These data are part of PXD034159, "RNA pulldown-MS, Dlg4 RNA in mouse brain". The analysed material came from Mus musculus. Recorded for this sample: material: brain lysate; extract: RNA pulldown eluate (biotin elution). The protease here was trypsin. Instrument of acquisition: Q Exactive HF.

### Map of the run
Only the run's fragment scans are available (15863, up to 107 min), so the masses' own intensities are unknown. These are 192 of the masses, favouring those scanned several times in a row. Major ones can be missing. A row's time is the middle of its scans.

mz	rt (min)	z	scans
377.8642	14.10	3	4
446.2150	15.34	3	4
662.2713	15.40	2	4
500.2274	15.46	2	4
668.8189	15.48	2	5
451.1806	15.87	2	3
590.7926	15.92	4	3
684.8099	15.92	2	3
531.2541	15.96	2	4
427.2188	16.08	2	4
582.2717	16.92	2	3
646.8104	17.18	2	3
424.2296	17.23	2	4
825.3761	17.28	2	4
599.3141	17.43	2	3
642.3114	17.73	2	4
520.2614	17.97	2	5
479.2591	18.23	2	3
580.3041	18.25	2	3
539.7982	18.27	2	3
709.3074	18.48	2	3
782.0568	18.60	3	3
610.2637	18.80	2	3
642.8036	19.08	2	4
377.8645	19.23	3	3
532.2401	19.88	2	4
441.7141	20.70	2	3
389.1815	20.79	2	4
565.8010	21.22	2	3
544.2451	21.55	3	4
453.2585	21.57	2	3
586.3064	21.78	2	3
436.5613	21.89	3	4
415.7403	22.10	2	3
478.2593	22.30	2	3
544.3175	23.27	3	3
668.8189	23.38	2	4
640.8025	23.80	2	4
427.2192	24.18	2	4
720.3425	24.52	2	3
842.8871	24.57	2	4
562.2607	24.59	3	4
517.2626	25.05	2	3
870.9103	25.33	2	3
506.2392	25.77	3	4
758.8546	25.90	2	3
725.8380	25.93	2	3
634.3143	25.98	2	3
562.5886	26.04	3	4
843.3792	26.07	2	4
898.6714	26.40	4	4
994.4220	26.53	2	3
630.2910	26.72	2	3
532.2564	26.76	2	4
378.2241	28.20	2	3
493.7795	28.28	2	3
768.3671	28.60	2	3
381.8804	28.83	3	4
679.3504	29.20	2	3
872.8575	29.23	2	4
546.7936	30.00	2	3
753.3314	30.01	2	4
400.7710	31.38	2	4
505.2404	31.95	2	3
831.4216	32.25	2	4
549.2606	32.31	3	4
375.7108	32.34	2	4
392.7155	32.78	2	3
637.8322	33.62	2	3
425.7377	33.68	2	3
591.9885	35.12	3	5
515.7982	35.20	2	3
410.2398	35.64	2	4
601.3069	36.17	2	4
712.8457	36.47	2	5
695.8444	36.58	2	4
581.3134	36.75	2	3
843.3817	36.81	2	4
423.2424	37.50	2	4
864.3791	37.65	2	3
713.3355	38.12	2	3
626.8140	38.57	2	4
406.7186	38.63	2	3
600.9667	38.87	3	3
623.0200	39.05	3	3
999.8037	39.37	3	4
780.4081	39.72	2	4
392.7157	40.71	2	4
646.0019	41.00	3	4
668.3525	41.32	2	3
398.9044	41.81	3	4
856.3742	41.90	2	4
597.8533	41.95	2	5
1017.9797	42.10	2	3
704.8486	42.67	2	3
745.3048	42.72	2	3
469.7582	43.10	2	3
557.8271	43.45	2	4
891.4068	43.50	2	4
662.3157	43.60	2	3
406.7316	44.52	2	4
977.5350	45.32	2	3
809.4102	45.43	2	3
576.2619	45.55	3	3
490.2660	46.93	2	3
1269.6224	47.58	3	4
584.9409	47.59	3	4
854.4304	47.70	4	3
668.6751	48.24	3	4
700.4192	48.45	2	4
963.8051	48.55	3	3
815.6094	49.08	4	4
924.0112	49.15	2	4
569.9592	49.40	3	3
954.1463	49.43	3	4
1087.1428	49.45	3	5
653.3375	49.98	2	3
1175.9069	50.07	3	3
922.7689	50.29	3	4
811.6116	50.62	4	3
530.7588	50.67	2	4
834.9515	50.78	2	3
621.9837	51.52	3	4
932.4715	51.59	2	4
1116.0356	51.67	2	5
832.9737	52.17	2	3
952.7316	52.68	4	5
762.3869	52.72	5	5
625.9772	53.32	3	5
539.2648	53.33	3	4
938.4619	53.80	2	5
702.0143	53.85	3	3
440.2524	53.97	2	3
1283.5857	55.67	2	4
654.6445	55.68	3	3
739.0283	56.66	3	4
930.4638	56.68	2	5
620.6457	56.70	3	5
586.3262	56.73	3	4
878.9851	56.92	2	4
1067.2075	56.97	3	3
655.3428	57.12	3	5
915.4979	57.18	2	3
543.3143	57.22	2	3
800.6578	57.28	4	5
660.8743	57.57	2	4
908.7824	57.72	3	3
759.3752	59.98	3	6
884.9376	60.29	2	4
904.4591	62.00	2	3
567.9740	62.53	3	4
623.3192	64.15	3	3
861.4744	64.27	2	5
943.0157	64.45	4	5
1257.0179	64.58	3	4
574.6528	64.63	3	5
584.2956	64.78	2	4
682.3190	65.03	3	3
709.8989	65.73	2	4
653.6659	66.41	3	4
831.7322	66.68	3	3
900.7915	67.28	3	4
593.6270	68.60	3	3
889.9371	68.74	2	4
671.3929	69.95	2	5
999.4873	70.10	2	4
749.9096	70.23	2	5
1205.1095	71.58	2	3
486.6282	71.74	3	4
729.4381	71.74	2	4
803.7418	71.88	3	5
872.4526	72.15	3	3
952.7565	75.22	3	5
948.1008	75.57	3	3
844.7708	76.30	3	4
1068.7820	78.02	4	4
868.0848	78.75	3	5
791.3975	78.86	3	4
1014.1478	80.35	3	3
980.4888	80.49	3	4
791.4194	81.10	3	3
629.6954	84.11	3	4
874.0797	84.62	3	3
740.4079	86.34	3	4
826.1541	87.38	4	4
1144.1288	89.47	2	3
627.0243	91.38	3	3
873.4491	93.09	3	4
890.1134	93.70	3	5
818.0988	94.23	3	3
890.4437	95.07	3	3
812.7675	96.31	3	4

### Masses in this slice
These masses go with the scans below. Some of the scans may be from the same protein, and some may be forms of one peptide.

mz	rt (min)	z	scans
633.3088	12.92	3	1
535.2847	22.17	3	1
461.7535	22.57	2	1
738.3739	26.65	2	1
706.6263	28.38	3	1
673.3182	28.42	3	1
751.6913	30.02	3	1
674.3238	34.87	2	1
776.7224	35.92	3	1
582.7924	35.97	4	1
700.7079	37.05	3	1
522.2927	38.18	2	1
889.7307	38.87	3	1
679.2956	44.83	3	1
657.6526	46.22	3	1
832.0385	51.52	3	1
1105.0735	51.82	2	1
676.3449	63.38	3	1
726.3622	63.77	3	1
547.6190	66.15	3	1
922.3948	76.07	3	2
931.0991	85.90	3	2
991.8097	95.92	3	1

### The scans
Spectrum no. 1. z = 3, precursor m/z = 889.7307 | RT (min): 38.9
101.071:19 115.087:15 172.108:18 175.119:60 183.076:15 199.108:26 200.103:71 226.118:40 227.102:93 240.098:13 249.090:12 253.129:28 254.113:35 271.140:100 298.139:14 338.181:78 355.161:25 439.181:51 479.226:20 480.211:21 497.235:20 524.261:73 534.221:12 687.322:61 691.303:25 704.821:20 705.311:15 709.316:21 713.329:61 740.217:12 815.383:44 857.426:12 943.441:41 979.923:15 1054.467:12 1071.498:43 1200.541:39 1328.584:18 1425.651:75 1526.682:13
Rank 1: QAAPEPDPSTM[+15.9949]TPQEQQQYWYR
ID confidence: firm
Assignments:
101.071 → a1
172.108 → a2
175.119 → y1
183.076 → b2-NH3
199.108 → internal TP
200.103 → b2
226.118 → internal PQ
227.102 → internal PE
249.090 → internal TM[+15.9949]
253.129 → b3-H2O
254.113 → b3-NH3
271.140 → b3
298.139 → internal APE
338.181 → y2
355.161 → internal PQE
439.181 → internal PEPD
479.226 → b5-H2O
480.211 → b5-NH3
497.235 → b5
524.261 → y3
534.221 → internal PSTM[+15.9949]T
687.322 → y4
691.303 → b7-H2O
704.821 → y10-NH3++
709.316 → b7
713.329 → y10++
815.383 → y5
943.441 → y6
1054.467 → y7-NH3
1071.498 → y7
1200.541 → y8
1425.651 → y10

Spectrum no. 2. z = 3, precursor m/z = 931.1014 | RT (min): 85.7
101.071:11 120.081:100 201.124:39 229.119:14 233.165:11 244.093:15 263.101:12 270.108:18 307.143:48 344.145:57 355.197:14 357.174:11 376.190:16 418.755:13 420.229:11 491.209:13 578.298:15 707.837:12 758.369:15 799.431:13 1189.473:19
Rank 1: DLDFLQDIPDGLFLDADM[+15.9949]YSALC[+57.0215]K
ID confidence: good
Assignments:
101.071 → imm. Q
120.081 → imm. F
201.124 → a2
229.119 → b2
244.093 → internal QD
263.101 → internal DF
270.108 → internal PDG
307.143 → y2
344.145 → b3
357.174 → internal LQD
420.229 → y3
491.209 → b4
578.298 → y5
1189.473 → y10

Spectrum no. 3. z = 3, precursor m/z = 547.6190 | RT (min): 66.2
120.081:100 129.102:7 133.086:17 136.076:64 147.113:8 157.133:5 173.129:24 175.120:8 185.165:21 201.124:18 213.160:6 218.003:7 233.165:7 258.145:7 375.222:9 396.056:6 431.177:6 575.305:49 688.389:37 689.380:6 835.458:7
Rank 1: VLSLDDYFIAEVEK
ID confidence: good
Assignments:
120.081 → imm. F
129.102 → y1-H2O
136.076 → imm. Y
147.113 → y1
173.129 → internal LS-CO
185.165 → a2
201.124 → internal LS
213.160 → b2
258.145 → y2-H2O
375.222 → y3
431.177 → internal SLDD
575.305 → y5
688.389 → y6
835.458 → y7

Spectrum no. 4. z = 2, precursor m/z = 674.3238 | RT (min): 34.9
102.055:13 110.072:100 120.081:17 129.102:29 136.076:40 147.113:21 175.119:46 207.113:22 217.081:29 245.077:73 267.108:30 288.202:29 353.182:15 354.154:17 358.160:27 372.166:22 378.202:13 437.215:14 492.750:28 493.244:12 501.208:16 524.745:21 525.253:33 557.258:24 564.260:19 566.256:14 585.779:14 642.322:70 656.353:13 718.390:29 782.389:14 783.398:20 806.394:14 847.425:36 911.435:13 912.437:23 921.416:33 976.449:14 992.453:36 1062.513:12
Rank 1: LGEHEFEALM[+15.9949]R
ID confidence: good
Assignments:
102.055 → imm. E
110.072 → imm. H
120.081 → imm. F
175.119 → y1
437.215 → b4
492.750 → y8-CH4SO++
524.745 → y8++
566.256 → b5
642.322 → precursor-CH4SO++
718.390 → y6-CH4SO
782.389 → y6
911.435 → y7

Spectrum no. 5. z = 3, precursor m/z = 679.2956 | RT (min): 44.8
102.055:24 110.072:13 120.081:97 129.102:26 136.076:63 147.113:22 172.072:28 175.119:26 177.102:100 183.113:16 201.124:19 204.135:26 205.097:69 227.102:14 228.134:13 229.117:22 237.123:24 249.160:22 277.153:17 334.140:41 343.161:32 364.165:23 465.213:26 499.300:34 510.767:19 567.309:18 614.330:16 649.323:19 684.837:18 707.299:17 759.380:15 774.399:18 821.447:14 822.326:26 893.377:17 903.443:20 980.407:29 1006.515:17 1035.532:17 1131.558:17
Rank 1: GFEVYLAEM[+15.9949]SADNQTC[+57.0215]GK
ID confidence: firm
Assignments:
102.055 → imm. E
120.081 → imm. F
129.102 → y1-H2O
136.076 → imm. Y
147.113 → y1
177.102 → a2
201.124 → internal EV-CO
204.135 → y2
205.097 → b2
229.117 → internal EV
249.160 → internal YL-CO
277.153 → internal YL
334.140 → b3
364.165 → y3
465.213 → y4
893.377 → y8
980.407 → y9

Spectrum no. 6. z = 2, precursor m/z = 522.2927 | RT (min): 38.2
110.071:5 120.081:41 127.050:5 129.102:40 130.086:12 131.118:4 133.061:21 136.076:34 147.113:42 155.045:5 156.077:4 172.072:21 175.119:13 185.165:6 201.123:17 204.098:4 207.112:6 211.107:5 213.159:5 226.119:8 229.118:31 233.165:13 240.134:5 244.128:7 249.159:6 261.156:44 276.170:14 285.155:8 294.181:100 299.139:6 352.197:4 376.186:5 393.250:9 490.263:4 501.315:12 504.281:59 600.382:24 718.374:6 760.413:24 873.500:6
Rank 1: no confident match

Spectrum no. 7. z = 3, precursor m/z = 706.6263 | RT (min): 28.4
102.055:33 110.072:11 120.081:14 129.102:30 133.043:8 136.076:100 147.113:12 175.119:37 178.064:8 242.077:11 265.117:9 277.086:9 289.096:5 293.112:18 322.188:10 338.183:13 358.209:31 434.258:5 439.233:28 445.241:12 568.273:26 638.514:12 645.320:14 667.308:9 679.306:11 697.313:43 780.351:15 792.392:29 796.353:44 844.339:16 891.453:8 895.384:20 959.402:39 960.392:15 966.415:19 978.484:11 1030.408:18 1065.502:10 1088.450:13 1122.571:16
Rank 1: KVM[+15.9949]EYEYEADM[+15.9949]EETYR
ID confidence: firm
Assignments:
102.055 → imm. E
136.076 → imm. Y
175.119 → y1
265.117 → internal TY
277.086 → internal M[+15.9949]E
293.112 → internal EY
338.183 → y2
439.233 → y3
568.273 → y4
667.308 → b5
679.306 → y5-H2O
697.313 → y5
780.351 → y6-CH4SO
796.353 → b6
844.339 → y6
959.402 → b7
966.415 → y8-CH4SO
1030.408 → y8
1088.450 → b8
Likely also present: DSGSSSVFAESPGGK [z=2] - y1 147.113, y4 358.209, y5 445.241, y7 645.320, y9 891.453, y10 978.484

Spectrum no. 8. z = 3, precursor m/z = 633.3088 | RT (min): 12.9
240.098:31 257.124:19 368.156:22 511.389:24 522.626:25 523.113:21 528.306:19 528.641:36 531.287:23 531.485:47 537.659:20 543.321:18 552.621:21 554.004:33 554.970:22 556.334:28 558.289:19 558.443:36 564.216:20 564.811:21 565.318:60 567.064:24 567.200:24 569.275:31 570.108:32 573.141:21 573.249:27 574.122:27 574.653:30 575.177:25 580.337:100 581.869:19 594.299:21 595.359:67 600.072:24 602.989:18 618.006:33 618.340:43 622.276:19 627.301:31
Rank 1: QQQQQQQQQRPESEK
ID confidence: tentative
Assignments:
240.098 → b2-NH3
257.124 → b2
368.156 → b3-NH3
627.301 → precursor-H2O+++

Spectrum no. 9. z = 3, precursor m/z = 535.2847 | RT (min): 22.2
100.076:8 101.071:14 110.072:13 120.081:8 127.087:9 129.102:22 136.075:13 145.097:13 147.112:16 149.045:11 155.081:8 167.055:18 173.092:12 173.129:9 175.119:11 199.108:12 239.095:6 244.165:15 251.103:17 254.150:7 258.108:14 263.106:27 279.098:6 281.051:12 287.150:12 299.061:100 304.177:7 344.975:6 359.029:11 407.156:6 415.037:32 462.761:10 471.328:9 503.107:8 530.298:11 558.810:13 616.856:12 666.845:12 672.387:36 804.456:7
Rank 1: ATVSEGPSASVM[+15.9949]PVKK
ID confidence: good
Assignments:
129.102 → y1-H2O
145.097 → a2
147.112 → y1
155.081 → b2-H2O
173.092 → b2
244.165 → a3
254.150 → b3-H2O
471.328 → y4
530.298 → y10++
558.810 → y11++
666.845 → y13++
804.456 → y7

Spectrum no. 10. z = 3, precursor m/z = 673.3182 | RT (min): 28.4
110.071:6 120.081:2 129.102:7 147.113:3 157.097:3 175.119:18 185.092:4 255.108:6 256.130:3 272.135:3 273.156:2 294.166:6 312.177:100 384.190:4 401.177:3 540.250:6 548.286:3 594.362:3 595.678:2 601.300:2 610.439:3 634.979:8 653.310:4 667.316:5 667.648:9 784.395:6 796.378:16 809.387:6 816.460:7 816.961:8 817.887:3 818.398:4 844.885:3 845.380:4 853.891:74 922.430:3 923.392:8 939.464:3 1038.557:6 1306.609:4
Rank 1: DREPYFDRPSNITDHR
ID confidence: good
Assignments:
110.071 → imm. H
120.081 → imm. F
157.097 → internal PS-CO
175.119 → y1
185.092 → internal PS
255.108 → b2-NH3
272.135 → b2
294.166 → y2-H2O
312.177 → y2
401.177 → b3
540.250 → b8++
548.286 → y9++
634.979 → y15+++
667.316 → precursor-H2O+++
667.648 → precursor-NH3+++
796.378 → b13++
809.387 → y13++
844.885 → b14-H2O++
845.380 → b14-NH3++
853.891 → b14++
923.392 → b7
939.464 → y8

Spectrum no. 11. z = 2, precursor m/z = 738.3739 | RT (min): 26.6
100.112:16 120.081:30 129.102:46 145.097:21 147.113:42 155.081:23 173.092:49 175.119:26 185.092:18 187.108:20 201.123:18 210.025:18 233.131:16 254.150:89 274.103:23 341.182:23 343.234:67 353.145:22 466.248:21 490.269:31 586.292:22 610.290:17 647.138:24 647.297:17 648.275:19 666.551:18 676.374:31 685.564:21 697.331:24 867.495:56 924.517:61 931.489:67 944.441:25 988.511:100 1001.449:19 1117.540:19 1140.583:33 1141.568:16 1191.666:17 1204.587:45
Relative to scan 9, this peptide measures about 128.10 Da lighter. The peaks in common include scan 9's b2 and y1. Shifted by that mass, divided by the ion's charge: scan 9's y4 to 343.234 (y3 here), y10++ to 466.248 (y9++ here).
Rank 1: ATVSEGPSASVM[+15.9949]PVK
ID confidence: firm
Assignments:
129.102 → y1-H2O
145.097 → a2
147.113 → y1
155.081 → b2-H2O
173.092 → b2
185.092 → internal PS
187.108 → internal VS
201.123 → internal TV
254.150 → b3-H2O
274.103 → internal SEG
341.182 → b4-H2O
343.234 → y3
466.248 → y9++
490.269 → y4
676.374 → y6
867.495 → y9-CH4SO
924.517 → y10-CH4SO
931.489 → y9
988.511 → y10
1140.583 → y12-CH4SO
1204.587 → y12

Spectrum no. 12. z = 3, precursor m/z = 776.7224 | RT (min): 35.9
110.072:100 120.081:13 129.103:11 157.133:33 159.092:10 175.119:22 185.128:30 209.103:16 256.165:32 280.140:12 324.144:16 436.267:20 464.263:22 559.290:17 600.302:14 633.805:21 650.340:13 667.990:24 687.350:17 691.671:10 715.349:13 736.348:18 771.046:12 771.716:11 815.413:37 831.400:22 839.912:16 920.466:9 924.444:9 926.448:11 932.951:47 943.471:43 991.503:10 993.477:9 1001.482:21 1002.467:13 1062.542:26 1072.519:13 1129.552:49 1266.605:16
Rank 1: AIAAHWQAAAAHWQQQQQQR
ID confidence: firm
Assignments:
110.072 → imm. H
157.133 → a2
159.092 → imm. W
175.119 → y1
185.128 → b2
209.103 → internal AH
256.165 → b3
280.140 → internal AAH
324.144 → internal HW
436.267 → a5
464.263 → b5
559.290 → y4
600.302 → b12++
633.805 → y9++
650.340 → b6
687.350 → y5
691.671 → y17+++
715.349 → y18+++
771.046 → precursor-NH3+++
815.413 → y6
831.400 → y14-NH3++
839.912 → y14++
920.466 → b9
924.444 → y15-NH3++
926.448 → y7-NH3
932.951 → y15++
943.471 → y7
991.503 → b10
1001.482 → y16++
1062.542 → b11
1072.519 → y18++
1129.552 → y8
1266.605 → y9

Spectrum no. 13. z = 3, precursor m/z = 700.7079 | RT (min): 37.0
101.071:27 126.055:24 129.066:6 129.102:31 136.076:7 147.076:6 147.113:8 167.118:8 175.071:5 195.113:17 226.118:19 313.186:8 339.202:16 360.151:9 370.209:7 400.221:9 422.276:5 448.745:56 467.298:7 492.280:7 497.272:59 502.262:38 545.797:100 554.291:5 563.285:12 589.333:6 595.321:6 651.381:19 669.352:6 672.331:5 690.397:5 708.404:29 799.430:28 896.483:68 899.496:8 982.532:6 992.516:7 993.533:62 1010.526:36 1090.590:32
Rank 1: SSQGPSKPQLPPPPSIPSGNK
ID confidence: firm
Assignments:
101.071 → imm. Q
129.102 → y1-H2O
147.076 → a2
147.113 → y1
167.118 → internal PP-CO
175.071 → b2
195.113 → internal PP
226.118 → internal PQ
313.186 → internal PSK
339.202 → internal PQL
360.151 → b4
370.209 → internal GPSK
400.221 → y8++
448.745 → y9++
467.298 → internal KPQL
492.280 → internal PPPSI
497.272 → y10++
502.262 → y5
545.797 → y11++
554.291 → b11++
589.333 → internal PPPPSI
651.381 → internal PSKPQL
672.331 → b7
799.430 → y8
896.483 → y9
899.496 → y18++
982.532 → a10
992.516 → b10-H2O
993.533 → y10
1010.526 → b10
1090.590 → y11

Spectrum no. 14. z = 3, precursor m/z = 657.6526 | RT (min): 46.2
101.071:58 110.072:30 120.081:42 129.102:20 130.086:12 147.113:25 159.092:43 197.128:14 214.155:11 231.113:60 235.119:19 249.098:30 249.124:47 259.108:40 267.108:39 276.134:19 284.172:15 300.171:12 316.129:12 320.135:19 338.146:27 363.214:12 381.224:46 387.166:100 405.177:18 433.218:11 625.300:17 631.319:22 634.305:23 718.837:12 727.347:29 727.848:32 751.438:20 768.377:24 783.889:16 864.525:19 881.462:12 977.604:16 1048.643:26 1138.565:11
Rank 1: EFQLWEEQLHSYPHK
ID confidence: firm
Assignments:
101.071 → imm. Q
110.072 → imm. H
120.081 → imm. F
129.102 → y1-H2O
130.086 → y1-NH3
147.113 → y1
159.092 → imm. W
235.119 → internal PH
249.124 → a2
259.108 → b2-H2O
276.134 → internal FQ
284.172 → y2
300.171 → internal LW
316.129 → internal WE
363.214 → y3-H2O
381.224 → y3
387.166 → b3-H2O
405.177 → b3
625.300 → y10-H2O++
631.319 → y5
634.305 → y10++
718.837 → y11-NH3++
727.347 → y11++
727.848 → y11++ iso1
768.377 → y6
783.889 → y12++
881.462 → y7
1138.565 → y9
Likely also present: EHALLAYTLGVK [z=2] - b2 267.108, b3 338.146, y7 751.438, y9 977.604, y10 1048.643

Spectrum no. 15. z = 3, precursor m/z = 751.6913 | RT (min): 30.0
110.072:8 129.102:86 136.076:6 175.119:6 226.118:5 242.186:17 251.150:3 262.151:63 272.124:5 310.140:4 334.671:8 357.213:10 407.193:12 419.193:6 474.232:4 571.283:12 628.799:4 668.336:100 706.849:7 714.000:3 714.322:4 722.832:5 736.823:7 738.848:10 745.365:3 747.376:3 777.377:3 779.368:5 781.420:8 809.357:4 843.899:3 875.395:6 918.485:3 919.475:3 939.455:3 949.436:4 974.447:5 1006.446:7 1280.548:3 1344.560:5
Rank 1: LKDFGSEPQM[+15.9949]ADHLPPPDSR
ID confidence: firm
Assignments:
110.072 → imm. H
175.119 → y1
226.118 → internal PQ
242.186 → b2
251.150 → internal HL
262.151 → y2
310.140 → internal PPD
334.671 → y6++
357.213 → b3
407.193 → internal PPPD
474.232 → y4
571.283 → y5
668.336 → y6
706.849 → y13-CH4SO++
714.000 → y19+++
736.823 → b13++
738.848 → y13++
777.377 → b7
781.420 → y7
875.395 → y16++
918.485 → y8
974.447 → y18-CH4SO++
1006.446 → y18++

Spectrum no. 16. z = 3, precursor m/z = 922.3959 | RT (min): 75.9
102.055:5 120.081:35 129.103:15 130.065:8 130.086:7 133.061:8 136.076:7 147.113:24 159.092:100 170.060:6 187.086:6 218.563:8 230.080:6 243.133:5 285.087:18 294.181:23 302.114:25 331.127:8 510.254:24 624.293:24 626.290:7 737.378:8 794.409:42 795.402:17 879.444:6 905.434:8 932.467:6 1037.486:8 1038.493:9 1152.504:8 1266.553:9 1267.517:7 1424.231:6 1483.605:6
Rank 1: WDEDSFFGLWDTNDDQGLNSEFK
ID confidence: good
Assignments:
102.055 → imm. E
120.081 → imm. F
129.103 → y1-H2O
130.086 → y1-NH3
147.113 → y1
159.092 → imm. W
294.181 → y2
302.114 → b2
510.254 → y4
624.293 → y5
737.378 → y6
794.409 → y7
905.434 → y8-NH3
1037.486 → y9
1038.493 → y9 iso1
1152.504 → y10
1266.553 → y11

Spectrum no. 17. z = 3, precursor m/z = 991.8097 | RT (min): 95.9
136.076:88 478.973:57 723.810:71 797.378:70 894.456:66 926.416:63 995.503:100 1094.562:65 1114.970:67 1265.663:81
Rank 1: M[+15.9949]PDGPVALEESYSAVM[+15.9949]GIVTEVEQYVK
ID confidence: tentative
Assignments:
136.076 → imm. Y
797.378 → b8
894.456 → y7
926.416 → b9
995.503 → y8
1094.562 → y9

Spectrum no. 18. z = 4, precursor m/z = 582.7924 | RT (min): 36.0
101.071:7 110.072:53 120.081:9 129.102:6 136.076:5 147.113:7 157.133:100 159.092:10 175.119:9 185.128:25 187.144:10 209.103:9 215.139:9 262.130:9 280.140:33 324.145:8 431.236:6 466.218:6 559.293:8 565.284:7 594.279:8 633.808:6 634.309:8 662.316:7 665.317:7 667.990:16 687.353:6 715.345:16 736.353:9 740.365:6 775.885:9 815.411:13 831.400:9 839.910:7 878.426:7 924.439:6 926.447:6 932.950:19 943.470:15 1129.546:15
The same neutral mass as scan 12, at another charge and at about the same time. Recurring here: scan 12's y5, y6, y7, y8, y9++, y14++, y15++ and y18+++.
Rank 1: AIAAHWQAAAAHWQQQQQQR
ID confidence: firm
Assignments:
101.071 → imm. Q
110.072 → imm. H
157.133 → a2
159.092 → imm. W
175.119 → y1
185.128 → b2
209.103 → internal AH
280.140 → internal AAH
324.145 → internal HW
431.236 → y3
466.218 → internal AAHW
559.293 → y4
565.284 → y8++
633.808 → y9++
634.309 → y9++ iso1
667.990 → y16+++
687.353 → y5
715.345 → y18+++
740.365 → y12++
775.885 → y13++
815.411 → y6
831.400 → y14-NH3++
839.910 → y14++
924.439 → y15-NH3++
926.447 → y7-NH3
932.950 → y15++
943.470 → y7
1129.546 → y8

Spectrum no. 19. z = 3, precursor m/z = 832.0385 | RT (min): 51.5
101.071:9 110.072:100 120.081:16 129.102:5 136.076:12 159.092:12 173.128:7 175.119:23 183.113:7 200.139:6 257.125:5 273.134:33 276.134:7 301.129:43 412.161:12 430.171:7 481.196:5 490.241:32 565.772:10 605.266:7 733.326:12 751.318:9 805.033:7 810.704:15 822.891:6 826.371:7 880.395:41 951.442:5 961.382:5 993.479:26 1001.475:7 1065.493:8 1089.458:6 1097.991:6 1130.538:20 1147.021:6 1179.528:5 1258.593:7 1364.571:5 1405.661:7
Rank 1: HYEM[+15.9949]QQQQFQHLFQDWER
ID confidence: firm
Assignments:
101.071 → imm. Q
110.072 → imm. H
120.081 → imm. F
136.076 → imm. Y
159.092 → imm. W
175.119 → y1
257.125 → internal QQ
273.134 → a2
276.134 → internal QF
301.129 → b2
412.161 → b3-H2O
430.171 → b3
481.196 → b7++
490.241 → y3
565.772 → y8++
605.266 → y4
733.326 → y5
751.318 → b11++
810.704 → precursor-CH4SO+++
880.395 → y6
961.382 → b7
993.479 → y7
1130.538 → y8
1258.593 → y9
1364.571 → b10
1405.661 → y10

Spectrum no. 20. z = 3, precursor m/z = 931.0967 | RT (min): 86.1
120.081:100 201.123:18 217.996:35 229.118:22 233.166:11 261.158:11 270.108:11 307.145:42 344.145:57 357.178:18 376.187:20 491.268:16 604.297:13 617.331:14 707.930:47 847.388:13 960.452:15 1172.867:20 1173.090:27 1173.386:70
Same precursor as scan 2 and at about the same time. Recurring here: scan 2's b2, b3 and y2.
Rank 1: DLDFLQDIPDGLFLDADM[+15.9949]YSALC[+57.0215]K
ID confidence: good
Assignments:
120.081 → imm. F
201.123 → a2
229.118 → b2
233.166 → internal FL-CO
261.158 → internal FL
270.108 → internal PDG
307.145 → y2
344.145 → b3
357.178 → internal LQD
376.187 → internal LDF
491.268 → y4
604.297 → b5
847.388 → b7
960.452 → b8

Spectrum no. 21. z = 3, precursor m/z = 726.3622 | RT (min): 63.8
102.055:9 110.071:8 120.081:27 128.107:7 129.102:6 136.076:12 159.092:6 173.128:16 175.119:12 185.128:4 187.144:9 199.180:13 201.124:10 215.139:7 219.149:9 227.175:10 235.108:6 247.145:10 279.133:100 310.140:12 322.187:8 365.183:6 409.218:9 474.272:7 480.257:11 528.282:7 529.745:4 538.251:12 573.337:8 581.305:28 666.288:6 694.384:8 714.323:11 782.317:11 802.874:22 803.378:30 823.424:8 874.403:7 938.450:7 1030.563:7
Rank 1: VFVGGLPPDIDEDEITASFR
ID confidence: firm
Assignments:
102.055 → imm. E
120.081 → imm. F
175.119 → y1
219.149 → a2
247.145 → b2
310.140 → internal PPD
322.187 → y2
409.218 → y3
480.257 → y4
538.251 → internal PPDID
573.337 → b6
581.305 → y5
694.384 → y6
802.874 → y14++
803.378 → y14++ iso1
823.424 → y7
938.450 → y8

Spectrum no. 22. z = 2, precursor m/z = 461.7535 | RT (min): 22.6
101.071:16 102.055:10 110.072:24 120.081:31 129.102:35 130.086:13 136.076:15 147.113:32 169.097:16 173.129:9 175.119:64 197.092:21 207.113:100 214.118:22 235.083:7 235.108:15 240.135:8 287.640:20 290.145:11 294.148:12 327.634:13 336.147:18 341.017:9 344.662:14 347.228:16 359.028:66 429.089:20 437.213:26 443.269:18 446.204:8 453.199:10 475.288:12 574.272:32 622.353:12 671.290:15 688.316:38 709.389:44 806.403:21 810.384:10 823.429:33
Rank 1: VNSFQTVK
ID confidence: firm
Assignments:
101.071 → imm. Q
120.081 → imm. F
129.102 → y1-H2O
130.086 → y1-NH3
147.113 → y1
197.092 → b2-NH3
214.118 → b2
347.228 → y3
475.288 → y4
622.353 → y5
709.389 → y6
806.403 → y7-NH3
823.429 → y7

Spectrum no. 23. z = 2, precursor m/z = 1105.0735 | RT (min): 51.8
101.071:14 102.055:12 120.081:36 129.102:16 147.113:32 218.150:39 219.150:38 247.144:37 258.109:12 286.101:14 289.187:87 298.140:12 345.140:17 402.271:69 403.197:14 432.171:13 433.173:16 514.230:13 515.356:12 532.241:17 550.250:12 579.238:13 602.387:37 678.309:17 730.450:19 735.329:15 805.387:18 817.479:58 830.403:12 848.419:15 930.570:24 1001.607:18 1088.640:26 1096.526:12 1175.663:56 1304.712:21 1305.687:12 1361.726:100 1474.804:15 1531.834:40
Rank 1: VFSSEQGLGESSALSQSIIAAK
ID confidence: firm
Assignments:
101.071 → imm. Q
102.055 → imm. E
120.081 → imm. F
129.102 → y1-H2O
147.113 → y1
218.150 → y2
219.150 → a2
247.144 → b2
258.109 → internal EQ
289.187 → y3
345.140 → internal SEQ
402.271 → y4
403.197 → b4-H2O
432.171 → internal SSEQ
515.356 → y5
532.241 → b5-H2O
550.250 → b5
602.387 → y6
678.309 → b6
730.450 → y7
735.329 → b7
817.479 → y8
830.403 → b8-H2O
848.419 → b8
930.570 → y9
1001.607 → y10
1088.640 → y11
1175.663 → y12
1304.712 → y13
1361.726 → y14
1474.804 → y15
1531.834 → y16

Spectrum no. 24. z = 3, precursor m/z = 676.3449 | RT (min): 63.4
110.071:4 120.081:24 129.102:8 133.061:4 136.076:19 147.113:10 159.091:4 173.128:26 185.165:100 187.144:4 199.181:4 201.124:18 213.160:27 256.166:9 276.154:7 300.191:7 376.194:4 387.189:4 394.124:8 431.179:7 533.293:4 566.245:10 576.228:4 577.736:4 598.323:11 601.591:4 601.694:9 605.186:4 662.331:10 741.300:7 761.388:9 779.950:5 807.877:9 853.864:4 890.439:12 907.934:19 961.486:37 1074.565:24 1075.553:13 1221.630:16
Compared with scan 3, this peptide measures about 386.18 Da heavier. Shared peaks include that scan's b2 and y1. Shifted by that mass: that scan's y5 to 961.486 (y8 here), y6 to 1074.565 (y9 here), y7 to 1221.630 (y10 here).
Rank 1: VLSLDDYFIAEVEKEEK
ID confidence: firm
Assignments:
120.081 → imm. F
129.102 → y1-H2O
136.076 → imm. Y
147.113 → y1
173.128 → internal LS-CO
185.165 → a2
201.124 → internal LS
213.160 → b2
276.154 → y2
300.191 → b3
387.189 → y3-H2O
394.124 → internal DDY
431.179 → internal SLDD
533.293 → y4
662.331 → y5
807.877 → y13++
890.439 → y7
907.934 → y15++
961.486 → y8
1074.565 → y9
1221.630 → y10

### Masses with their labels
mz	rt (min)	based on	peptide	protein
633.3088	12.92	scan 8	QQQQQQQQQRPESEK (uncertain)	Dhx29, if the peptide is right
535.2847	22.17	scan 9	ATVSEGPSASVM[+15.9949]PVKK	Pip5k1a
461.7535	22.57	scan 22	VNSFQTVK	Ylpm1
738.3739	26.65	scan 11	ATVSEGPSASVM[+15.9949]PVK	Pip5k1a
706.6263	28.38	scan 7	KVM[+15.9949]EYEYEADM[+15.9949]EETYR	Ylpm1
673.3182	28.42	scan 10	DREPYFDRPSNITDHR	Ylpm1
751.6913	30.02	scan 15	LKDFGSEPQM[+15.9949]ADHLPPPDSR	Ylpm1
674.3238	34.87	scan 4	LGEHEFEALM[+15.9949]R	Add2
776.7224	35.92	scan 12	AIAAHWQAAAAHWQQQQQQR	Ylpm1
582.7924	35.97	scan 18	AIAAHWQAAAAHWQQQQQQR	Ylpm1
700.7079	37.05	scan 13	SSQGPSKPQLPPPPSIPSGNK	a variant or close relative of Ylpm1
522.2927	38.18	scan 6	no label	-
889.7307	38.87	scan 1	QAAPEPDPSTM[+15.9949]TPQEQQQYWYR	Ylpm1
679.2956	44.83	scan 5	GFEVYLAEM[+15.9949]SADNQTC[+57.0215]GK	Ylpm1
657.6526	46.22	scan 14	EFQLWEEQLHSYPHK	Ylpm1
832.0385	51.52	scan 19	HYEM[+15.9949]QQQQFQHLFQDWER	Ylpm1
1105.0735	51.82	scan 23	VFSSEQGLGESSALSQSIIAAK	Ylpm1
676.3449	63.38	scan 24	VLSLDDYFIAEVEKEEK	Ylpm1
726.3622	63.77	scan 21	VFVGGLPPDIDEDEITASFR	Cpeb4 (or a close relative)
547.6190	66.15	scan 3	VLSLDDYFIAEVEK	Ylpm1
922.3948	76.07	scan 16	WDEDSFFGLWDTNDDQGLNSEFK	Ylpm1
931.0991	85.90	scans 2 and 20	DLDFLQDIPDGLFLDADM[+15.9949]YSALC[+57.0215]K	Pip5k1a
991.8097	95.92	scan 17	M[+15.9949]PDGPVALEESYSAVM[+15.9949]GIVTEVEQYVK (uncertain)	Dync1h1, if the peptide is right

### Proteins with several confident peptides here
- Scans 1, 3, 5, 7, 10, 12, 13, 14, 15, 16, 18, 19, 22, 23 and 24: 14 peptides of YLP motif-containing protein 1 (Ylpm1, Q9R0I7) or of its close relatives.
- Scans 2, 9, 11 and 20: 3 peptides of Phosphatidylinositol 4-phosphate 5-kinase type-1 alpha (Pip5k1a, P70182). These scans cover residues 33-48 and 268-291 of its 546 residues.